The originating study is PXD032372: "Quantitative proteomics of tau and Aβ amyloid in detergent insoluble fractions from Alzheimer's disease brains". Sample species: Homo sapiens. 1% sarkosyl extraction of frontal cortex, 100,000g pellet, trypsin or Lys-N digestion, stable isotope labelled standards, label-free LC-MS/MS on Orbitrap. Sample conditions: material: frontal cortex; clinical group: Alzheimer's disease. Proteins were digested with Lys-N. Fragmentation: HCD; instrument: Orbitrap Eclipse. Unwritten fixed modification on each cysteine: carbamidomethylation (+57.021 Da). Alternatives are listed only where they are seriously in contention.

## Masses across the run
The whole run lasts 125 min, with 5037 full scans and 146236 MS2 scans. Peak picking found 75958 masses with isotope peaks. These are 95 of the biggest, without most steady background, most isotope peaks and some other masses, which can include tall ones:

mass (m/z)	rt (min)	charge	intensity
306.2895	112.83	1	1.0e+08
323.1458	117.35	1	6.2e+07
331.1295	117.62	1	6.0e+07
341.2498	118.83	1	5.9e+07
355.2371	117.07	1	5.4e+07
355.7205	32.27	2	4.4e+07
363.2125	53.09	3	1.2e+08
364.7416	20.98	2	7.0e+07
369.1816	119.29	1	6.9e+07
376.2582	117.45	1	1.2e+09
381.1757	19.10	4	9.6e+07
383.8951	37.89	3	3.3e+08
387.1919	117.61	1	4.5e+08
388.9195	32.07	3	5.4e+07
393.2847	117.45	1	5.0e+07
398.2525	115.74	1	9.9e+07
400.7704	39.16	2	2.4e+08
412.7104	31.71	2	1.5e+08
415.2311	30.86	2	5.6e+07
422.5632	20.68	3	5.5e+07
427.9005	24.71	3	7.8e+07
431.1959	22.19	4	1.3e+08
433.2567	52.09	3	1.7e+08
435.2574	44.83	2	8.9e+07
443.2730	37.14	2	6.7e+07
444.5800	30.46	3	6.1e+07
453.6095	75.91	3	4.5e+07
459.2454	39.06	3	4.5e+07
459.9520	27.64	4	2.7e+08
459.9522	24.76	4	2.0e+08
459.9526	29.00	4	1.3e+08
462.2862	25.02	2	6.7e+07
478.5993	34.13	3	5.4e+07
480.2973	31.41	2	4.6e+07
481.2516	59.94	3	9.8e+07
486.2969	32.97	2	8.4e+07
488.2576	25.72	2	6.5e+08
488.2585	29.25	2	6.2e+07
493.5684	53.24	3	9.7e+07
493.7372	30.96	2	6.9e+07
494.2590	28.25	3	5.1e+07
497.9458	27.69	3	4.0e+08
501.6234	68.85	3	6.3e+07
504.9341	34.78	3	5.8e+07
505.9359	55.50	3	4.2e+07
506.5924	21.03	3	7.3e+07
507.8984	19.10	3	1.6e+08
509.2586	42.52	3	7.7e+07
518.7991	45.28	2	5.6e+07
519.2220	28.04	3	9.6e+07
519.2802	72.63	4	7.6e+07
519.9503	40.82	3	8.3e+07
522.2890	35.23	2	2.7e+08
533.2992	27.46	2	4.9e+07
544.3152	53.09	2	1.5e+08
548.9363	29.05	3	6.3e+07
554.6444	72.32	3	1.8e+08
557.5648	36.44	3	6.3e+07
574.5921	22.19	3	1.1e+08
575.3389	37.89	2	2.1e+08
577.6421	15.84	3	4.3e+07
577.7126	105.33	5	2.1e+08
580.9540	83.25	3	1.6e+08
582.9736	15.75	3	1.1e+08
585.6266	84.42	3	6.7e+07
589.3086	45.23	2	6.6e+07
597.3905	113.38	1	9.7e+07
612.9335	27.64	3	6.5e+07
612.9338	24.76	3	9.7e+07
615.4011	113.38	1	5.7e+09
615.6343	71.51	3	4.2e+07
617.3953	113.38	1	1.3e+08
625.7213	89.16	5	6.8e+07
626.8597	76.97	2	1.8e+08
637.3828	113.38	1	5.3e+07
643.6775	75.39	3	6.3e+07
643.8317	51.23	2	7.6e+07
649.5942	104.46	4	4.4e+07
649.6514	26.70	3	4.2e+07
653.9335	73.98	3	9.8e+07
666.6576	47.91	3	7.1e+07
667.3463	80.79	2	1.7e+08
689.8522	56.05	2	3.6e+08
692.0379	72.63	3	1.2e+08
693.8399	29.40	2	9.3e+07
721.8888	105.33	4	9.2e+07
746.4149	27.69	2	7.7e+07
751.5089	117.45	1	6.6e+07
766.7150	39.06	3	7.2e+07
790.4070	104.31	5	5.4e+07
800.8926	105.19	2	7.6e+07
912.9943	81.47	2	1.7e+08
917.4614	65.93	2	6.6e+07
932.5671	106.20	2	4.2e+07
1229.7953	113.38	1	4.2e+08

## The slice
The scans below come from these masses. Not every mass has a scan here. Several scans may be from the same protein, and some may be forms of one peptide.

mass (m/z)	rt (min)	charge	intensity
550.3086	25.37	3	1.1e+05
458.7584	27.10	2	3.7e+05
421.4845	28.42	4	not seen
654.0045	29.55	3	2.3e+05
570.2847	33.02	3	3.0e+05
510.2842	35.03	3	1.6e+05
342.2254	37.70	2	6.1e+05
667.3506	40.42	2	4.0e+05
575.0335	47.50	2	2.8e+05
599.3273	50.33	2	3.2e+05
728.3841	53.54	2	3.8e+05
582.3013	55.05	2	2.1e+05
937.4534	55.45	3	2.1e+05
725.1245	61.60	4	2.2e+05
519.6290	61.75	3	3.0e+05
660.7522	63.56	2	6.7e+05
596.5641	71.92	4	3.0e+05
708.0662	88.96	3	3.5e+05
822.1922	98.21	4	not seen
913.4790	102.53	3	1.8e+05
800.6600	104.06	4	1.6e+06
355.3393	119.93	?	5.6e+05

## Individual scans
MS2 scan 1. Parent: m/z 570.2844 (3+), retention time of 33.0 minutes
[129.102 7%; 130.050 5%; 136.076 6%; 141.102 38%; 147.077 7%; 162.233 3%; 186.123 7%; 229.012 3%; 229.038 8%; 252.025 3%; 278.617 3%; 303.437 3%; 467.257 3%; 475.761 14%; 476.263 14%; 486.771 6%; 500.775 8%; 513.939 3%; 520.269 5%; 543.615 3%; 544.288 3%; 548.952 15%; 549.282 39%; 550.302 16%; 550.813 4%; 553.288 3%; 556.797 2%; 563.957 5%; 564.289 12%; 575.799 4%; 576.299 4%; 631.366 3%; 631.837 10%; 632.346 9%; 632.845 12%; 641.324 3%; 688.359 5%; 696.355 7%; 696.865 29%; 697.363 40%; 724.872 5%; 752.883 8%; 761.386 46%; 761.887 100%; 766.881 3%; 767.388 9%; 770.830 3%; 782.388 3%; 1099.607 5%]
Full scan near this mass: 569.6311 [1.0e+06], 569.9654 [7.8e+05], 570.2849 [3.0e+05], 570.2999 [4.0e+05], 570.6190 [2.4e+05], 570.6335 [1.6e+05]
Peak assignments: 147.077 (y1), 186.123 (b2), 500.775 (b9++), 1099.607 (b10), 550.302 (b10++), 631.837 (b11++), 696.355 (b12++), 724.872 (b13++), 130.050 (y1-NH3), 141.102 (b3-H2O++), 564.289 (p-H2O+++), 136.076 (immonium Y)
Candidate: KGIQTGRCVVYEGNQ
Probability: 0.99
Alternatives: none in contention

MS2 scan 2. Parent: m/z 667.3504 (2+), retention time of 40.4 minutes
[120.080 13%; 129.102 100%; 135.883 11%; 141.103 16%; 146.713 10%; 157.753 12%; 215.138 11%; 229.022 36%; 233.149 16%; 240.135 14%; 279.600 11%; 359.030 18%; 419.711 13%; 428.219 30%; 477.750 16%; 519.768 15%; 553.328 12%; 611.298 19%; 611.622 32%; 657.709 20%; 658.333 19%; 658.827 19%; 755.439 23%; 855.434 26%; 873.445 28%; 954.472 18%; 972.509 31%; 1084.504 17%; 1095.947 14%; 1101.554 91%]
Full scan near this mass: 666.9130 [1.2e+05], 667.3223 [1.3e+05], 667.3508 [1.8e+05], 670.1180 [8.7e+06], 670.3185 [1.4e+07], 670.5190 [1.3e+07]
Peak assignments: 233.149 (y2), 873.445 (b8), 972.509 (b9), 1101.554 (b10), 215.138 (y2-H2O), 658.333 (y6-H2O), 855.434 (b8-H2O), 428.219 (b8-H2O++), 477.750 (b9-H2O++), 658.827 (p-NH3++)
Candidate: KSQLNSQSVEIT
Probability: 0.90
Alternatives: none in contention

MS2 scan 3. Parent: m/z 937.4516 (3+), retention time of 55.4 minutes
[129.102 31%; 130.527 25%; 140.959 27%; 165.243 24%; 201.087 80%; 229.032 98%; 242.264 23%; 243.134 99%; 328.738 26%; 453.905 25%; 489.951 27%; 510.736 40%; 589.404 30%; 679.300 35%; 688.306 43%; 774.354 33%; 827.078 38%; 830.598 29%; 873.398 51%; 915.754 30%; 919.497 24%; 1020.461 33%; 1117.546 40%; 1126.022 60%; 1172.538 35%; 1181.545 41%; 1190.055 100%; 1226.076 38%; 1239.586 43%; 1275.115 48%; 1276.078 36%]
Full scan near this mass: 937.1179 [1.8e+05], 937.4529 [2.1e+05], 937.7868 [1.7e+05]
Peak assignments: 1117.546 (y10), 1020.461 (b10), 510.736 (b10++), 1126.022 (b22++), 1190.055 (b23++), 1239.586 (b24++), 1275.115 (b25++), 243.134 (y2-H2O), 873.398 (b9-H2O), 688.306 (b14-H2O++), 1181.545 (b23-NH3++), 201.087 (internal AE)
Candidate: KSSQTSGTNEQSSAIVSARDSEQVAEL with an M+1 precursor
Probability: 0.60
Alternatives: none of these (0.40)

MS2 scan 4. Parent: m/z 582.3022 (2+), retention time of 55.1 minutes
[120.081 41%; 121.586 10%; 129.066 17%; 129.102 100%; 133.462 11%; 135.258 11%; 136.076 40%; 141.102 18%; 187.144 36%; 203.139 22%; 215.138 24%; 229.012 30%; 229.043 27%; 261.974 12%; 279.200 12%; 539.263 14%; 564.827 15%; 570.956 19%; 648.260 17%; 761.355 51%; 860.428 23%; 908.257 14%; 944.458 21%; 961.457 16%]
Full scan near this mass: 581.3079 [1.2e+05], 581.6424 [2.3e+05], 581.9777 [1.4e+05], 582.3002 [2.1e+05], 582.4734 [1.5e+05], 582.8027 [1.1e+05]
Peak assignments: 203.139 (y2), 648.260 (b5), 761.355 (b6), 860.428 (b7), 961.457 (b8), 944.458 (b8-NH3)
Candidate: KM[+15.9949]QEDLVTLA
Probability: 0.90
Alternatives: none in contention

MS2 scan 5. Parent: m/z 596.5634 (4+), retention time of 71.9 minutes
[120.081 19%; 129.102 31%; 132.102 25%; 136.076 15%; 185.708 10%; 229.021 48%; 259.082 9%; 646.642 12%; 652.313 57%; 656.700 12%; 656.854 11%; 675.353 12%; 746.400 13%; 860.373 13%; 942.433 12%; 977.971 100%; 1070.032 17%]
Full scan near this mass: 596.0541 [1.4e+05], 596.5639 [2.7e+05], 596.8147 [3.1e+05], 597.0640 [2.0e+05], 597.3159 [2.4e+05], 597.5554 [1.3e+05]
Peak assignments: 132.102 (y1), 977.971 (b17++), 652.313 (b17+++), 1070.032 (b19++)
Candidate: KEDEKDDKPIRALDEGDIALL
Probability: 0.60
Alternatives: none of these (0.40)

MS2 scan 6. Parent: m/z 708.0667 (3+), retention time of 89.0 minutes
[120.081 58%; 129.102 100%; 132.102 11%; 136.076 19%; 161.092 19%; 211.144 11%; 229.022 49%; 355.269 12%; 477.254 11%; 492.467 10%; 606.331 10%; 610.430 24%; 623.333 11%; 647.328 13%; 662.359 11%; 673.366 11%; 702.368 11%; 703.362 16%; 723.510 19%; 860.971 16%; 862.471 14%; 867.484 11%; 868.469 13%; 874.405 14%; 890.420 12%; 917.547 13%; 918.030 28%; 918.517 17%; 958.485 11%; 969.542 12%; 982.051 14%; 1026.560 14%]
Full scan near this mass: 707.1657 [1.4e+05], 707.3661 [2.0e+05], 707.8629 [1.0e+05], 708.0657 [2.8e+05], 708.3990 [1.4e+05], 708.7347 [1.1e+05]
Peak assignments: 161.092 (y2), 969.542 (y10), 1026.560 (y11), 355.269 (b3), 610.430 (b6), 723.510 (b7), 860.971 (b17++)
Candidate: KLLAALLEDEGGSGRPLLQAA
Probability: 0.90
Alternatives: none in contention

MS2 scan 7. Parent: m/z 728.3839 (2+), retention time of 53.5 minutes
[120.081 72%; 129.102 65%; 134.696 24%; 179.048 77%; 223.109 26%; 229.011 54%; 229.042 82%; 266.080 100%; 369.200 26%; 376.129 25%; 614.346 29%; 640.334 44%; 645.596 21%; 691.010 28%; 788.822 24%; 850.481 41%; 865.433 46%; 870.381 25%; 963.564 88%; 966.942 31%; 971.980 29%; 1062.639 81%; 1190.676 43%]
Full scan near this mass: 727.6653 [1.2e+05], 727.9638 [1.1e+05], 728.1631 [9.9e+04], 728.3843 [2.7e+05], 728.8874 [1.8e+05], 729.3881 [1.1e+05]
Peak assignments: 179.048 (y1), 266.080 (y2), 640.334 (b7), 369.200 (b8++), 850.481 (b9), 963.564 (b10), 1062.639 (b11), 1190.676 (b12), 376.129 (y3-H2O)
Candidate: KASAGPQPLLVQSC
Probability: 0.99
Alternatives: none in contention

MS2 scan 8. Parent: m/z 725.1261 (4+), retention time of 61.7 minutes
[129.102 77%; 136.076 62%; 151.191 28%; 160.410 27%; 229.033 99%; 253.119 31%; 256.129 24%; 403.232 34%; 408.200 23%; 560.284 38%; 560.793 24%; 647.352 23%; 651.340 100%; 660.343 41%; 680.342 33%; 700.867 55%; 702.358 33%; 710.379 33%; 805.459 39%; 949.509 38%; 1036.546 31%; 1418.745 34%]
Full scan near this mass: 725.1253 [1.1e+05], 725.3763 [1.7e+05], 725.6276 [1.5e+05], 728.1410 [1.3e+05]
Peak assignments: 253.119 (y2), 805.459 (y7), 403.232 (y7++), 949.509 (y9), 1036.546 (y10), 560.284 (b10++), 660.343 (b12++), 1418.745 (b13), 651.340 (b12-H2O++), 700.867 (b13-H2O++), 256.129 (internal PAS), 136.076 (immonium Y)
Candidate: KETRTSSESIISVPASSTSGSPSRVIYA
Probability: 0.90
Alternatives: none in contention

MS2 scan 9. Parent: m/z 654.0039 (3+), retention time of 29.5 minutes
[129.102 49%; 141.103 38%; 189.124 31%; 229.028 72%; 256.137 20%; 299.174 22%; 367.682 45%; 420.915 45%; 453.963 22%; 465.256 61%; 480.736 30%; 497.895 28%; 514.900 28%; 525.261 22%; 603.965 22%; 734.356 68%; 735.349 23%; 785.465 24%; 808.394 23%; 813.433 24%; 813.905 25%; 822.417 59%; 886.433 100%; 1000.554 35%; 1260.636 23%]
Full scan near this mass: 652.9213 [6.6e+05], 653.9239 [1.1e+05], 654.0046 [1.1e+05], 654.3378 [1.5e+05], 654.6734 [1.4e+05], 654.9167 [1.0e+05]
Peak assignments: 189.124 (y2), 785.465 (y7), 1000.554 (y9), 465.256 (b5), 734.356 (b8), 367.682 (b8++), 480.736 (b10++), 822.417 (b16++), 299.174 (y3-H2O), 808.394 (y15-NH3++), 813.905 (b16-NH3++)
Candidate: KAAGHPGDPESQQRLAQVA
Probability: 0.90
Alternatives: none in contention

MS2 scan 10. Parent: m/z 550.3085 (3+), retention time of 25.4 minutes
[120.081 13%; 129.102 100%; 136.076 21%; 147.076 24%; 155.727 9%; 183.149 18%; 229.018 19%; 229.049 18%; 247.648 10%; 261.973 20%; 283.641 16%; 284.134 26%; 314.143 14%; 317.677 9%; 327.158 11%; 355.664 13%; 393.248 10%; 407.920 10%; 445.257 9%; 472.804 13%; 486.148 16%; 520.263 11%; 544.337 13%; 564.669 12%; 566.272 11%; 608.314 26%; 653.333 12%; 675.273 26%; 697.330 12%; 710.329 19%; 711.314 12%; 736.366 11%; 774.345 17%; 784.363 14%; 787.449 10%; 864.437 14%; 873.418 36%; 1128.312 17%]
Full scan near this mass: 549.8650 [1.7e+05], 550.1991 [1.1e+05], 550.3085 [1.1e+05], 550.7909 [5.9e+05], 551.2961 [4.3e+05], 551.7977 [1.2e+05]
Peak assignments: 445.257 (y4), 608.314 (y5), 736.366 (y6), 864.437 (y7), 129.102 (b2++), 544.337 (b5), 393.248 (b7++), 787.449 (b13++), 136.076 (immonium Y)
Candidate: KKSTVLQQQYNRVG
Probability: 0.99
Alternatives: none in contention
Probable second peptide in the scan: KVVVTMEHSA (2+, m/z 550.79): 314.143 (y3), 675.273 (y6), 774.345 (y7), 873.418 (y8)

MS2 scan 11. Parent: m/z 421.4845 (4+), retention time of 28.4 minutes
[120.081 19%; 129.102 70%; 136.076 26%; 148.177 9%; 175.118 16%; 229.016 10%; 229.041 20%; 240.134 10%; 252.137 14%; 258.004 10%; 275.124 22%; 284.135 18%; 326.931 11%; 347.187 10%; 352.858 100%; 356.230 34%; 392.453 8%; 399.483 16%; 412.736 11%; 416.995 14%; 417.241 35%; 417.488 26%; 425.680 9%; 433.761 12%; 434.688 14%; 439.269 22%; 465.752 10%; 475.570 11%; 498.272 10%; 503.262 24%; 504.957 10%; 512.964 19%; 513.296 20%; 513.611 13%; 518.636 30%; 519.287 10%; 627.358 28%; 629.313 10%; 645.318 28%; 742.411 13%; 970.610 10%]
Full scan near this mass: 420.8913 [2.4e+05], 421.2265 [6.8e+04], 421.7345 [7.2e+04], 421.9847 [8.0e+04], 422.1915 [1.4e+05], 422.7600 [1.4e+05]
Peak assignments: no ion series assigned
Candidate: unknown

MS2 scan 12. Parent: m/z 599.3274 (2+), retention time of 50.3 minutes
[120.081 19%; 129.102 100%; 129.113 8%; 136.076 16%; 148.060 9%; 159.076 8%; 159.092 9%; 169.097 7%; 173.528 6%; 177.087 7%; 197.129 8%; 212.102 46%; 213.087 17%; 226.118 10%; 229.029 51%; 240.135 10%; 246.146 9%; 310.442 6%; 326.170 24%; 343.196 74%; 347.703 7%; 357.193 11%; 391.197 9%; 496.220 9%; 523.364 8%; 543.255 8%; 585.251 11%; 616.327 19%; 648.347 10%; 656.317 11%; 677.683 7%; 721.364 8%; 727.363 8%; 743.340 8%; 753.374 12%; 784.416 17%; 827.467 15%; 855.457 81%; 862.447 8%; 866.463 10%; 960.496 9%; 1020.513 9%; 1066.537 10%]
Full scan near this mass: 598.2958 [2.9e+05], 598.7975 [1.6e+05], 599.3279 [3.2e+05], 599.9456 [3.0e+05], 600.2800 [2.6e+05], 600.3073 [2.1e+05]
Peak assignments: 246.146 (y2), 343.196 (y3), 616.327 (b6), 357.193 (b7++), 784.416 (b8), 855.457 (b9), 1066.537 (b11), 326.170 (y3-NH3), 240.135 (internal PAA)
Candidate: KALSTDPAAPNL
Probability: 0.99
Alternatives: none in contention

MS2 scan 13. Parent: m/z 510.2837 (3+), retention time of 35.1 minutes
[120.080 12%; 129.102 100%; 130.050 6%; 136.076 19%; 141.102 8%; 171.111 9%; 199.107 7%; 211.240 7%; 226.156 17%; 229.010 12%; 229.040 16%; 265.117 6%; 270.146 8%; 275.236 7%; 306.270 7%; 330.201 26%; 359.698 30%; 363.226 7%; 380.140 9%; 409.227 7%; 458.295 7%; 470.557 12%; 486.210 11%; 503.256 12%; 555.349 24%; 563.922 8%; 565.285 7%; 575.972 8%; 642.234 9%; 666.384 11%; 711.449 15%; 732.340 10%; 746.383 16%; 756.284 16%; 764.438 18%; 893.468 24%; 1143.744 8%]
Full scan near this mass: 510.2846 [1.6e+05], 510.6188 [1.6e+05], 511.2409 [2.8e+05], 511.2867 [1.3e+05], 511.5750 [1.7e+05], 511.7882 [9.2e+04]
Peak assignments: 330.201 (y3), 458.295 (y4), 555.349 (y5), 129.102 (b2++), 746.383 (b6), 666.384 (y6-H2O)
Candidate: KKCESIVEPKPTL
Probability: 0.90
Alternatives: none in contention

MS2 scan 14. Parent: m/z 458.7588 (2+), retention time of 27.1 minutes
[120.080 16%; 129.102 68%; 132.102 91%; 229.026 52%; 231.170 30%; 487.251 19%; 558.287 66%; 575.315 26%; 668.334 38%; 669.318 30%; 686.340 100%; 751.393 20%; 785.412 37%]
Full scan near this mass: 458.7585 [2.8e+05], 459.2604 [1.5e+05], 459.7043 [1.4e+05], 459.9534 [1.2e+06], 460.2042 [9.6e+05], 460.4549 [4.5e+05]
Peak assignments: 132.102 (y1), 231.170 (y2), 487.251 (b4), 558.287 (b5), 686.340 (b6), 785.412 (b7), 668.334 (b6-H2O), 669.318 (b6-NH3)
Candidate: KTQEAQVL
Probability: 0.99
Alternatives: none in contention

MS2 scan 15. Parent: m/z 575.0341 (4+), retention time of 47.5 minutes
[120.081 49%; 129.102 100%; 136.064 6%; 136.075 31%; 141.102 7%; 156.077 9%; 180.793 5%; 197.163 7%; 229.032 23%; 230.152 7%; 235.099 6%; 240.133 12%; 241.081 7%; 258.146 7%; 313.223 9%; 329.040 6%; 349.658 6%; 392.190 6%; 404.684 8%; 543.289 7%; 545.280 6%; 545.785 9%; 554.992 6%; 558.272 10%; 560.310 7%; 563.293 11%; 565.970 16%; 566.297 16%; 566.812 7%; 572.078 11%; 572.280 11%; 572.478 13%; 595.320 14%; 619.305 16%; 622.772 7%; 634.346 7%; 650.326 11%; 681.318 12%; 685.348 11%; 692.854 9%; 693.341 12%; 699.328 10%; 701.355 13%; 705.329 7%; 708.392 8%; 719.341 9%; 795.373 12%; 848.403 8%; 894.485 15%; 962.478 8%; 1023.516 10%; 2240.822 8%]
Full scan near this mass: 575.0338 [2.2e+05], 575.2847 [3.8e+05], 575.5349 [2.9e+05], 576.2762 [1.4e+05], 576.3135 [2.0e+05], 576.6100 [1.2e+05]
Peak assignments: 795.373 (y6), 619.305 (y10++), 692.854 (y11++), 313.223 (b3), 685.348 (b6), 848.403 (y7-H2O), 120.081 (immonium F), 136.075 (immonium Y)
Candidate: KALEENNNFSRQAEEKLNY
Probability: 0.90
Alternatives: none in contention

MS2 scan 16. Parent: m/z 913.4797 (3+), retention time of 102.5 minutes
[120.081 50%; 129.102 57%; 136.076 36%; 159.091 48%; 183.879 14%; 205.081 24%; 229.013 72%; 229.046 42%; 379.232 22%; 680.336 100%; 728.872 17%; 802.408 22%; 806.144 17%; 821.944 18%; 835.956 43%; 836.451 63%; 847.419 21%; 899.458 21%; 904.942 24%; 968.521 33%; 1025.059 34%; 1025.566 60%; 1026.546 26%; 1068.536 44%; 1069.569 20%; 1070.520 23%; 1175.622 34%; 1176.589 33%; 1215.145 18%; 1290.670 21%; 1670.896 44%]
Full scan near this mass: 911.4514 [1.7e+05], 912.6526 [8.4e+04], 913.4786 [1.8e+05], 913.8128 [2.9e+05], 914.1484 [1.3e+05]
Peak assignments: 205.081 (y2), 1068.536 (y10), 1670.896 (b16), 835.956 (b16++), 968.521 (b19++), 1025.059 (b20++), 1175.622 (b22++), 379.232 (internal LAPP), 680.336 (internal PPALWD), 159.091 (immonium W), 836.451 (b16++ isotope), 1025.566 (b20++ isotope)
Candidate: KINELTGIKESDTGLAPPALWDLAAD
Probability: 0.60
Alternatives: none of these (0.40)

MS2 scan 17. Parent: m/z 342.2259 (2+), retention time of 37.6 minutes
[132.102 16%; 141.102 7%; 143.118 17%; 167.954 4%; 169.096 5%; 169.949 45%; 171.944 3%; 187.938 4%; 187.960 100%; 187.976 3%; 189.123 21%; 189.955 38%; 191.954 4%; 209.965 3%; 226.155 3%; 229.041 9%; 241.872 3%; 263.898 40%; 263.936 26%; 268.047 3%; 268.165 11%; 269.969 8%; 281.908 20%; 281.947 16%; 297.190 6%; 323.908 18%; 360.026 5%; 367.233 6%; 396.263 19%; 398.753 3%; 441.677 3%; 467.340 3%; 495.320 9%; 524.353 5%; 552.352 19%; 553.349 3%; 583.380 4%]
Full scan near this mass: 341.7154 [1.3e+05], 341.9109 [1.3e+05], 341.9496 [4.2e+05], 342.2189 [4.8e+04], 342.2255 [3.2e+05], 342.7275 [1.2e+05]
Peak assignments: 132.102 (y1), 189.123 (y2), 226.155 (b2), 297.190 (b3), 396.263 (b4), 495.320 (b5), 552.352 (b6), 268.165 (b6-NH3++), 524.353 (a6), 367.233 (internal PAVV)
Candidate: KPAVVGI
Probability: 0.55
Alternatives: KPIGVGI (0.10); none of these (0.35)
Different peptides fit this precursor.

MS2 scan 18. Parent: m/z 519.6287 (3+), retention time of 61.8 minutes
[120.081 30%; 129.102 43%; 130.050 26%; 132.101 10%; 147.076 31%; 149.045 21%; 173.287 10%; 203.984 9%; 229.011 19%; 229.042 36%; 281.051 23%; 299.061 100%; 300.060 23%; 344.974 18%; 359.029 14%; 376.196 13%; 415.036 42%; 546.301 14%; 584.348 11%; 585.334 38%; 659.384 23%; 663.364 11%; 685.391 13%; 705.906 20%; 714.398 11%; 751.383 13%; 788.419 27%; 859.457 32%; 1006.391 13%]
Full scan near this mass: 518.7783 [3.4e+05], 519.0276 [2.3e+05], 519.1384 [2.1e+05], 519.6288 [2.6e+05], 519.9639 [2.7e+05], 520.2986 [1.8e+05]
Peak assignments: 147.076 (y1), 546.301 (y5), 659.384 (y6), 788.419 (y7), 859.457 (y8), 585.334 (b6), 584.348 (b11++), 705.906 (b14++), 130.050 (y1-NH3)
Candidate: KNLGTALAELRTAAQ
Probability: 0.99
Alternatives: none in contention

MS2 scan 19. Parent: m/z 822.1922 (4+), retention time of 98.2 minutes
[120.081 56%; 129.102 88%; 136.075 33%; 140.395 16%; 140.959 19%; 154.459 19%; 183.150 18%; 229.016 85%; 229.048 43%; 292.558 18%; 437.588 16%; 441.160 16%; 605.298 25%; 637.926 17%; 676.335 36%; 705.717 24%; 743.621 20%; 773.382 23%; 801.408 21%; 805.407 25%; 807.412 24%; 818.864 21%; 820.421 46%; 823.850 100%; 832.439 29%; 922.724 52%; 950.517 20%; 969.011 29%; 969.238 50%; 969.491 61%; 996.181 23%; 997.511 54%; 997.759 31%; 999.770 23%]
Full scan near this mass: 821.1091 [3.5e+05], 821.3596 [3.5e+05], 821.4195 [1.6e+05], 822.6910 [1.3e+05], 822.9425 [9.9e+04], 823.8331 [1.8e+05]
Peak assignments: no ion series assigned
Candidate: no peptide assigned

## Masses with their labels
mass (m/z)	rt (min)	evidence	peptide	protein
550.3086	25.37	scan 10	KKSTVLQQQYNRVG	TLN1
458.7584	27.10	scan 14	KTQEAQVL	STMN3
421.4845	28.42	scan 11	unassigned	-
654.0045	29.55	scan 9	KAAGHPGDPESQQRLAQVA	TLN1
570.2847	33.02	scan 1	KGIQTGRCVVYEGNQ	P2RX7
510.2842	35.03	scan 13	KKCESIVEPKPTL	P2RX7
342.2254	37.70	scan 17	KPAVVGI (uncertain)	CACNA2D1, if the peptide is right
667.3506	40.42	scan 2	KSQLNSQSVEIT	USO1
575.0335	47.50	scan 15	KALEENNNFSRQAEEKLNY	STMN3
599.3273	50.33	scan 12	KALSTDPAAPNL	TLN1
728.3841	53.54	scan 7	KASAGPQPLLVQSC	TLN1
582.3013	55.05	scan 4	KM[+15.9949]QEDLVTLA	CACNA2D1
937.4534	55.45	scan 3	KSSQTSGTNEQSSAIVSARDSEQVAEL with an M+1 precursor (uncertain)	USO1, if the peptide is right
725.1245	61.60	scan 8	KETRTSSESIISVPASSTSGSPSRVIYA	ABLIM2
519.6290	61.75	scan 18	KNLGTALAELRTAAQ	TLN1
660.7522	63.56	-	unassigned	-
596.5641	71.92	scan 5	KEDEKDDKPIRALDEGDIALL (uncertain)	PSMC2, if the peptide is right
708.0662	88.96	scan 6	KLLAALLEDEGGSGRPLLQAA	TLN1
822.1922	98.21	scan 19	unassigned	-
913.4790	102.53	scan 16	KINELTGIKESDTGLAPPALWDLAAD (uncertain)	PSMC2, if the peptide is right
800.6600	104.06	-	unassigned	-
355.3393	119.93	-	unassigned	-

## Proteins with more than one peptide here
- Scans 1 and 13: 2 peptides of P2X purinoceptor 7 (P2RX7, Q99572). These scans cover residues 145-159 and 386-398 of its 595 residues.
- Scans 6, 7, 9, 10, 12 and 18: 6 peptides of Talin-1 (TLN1, Q9Y490). These scans cover residues 427-440, 592-612, 943-956, 1025-1039, 1171-1189 and 1320-1331 of its 2541 residues.
- Scans 14 and 15: 2 peptides of Stathmin-3 (STMN3, Q9NZ72). These scans cover residues 97-104 and 120-138 of its 180 residues.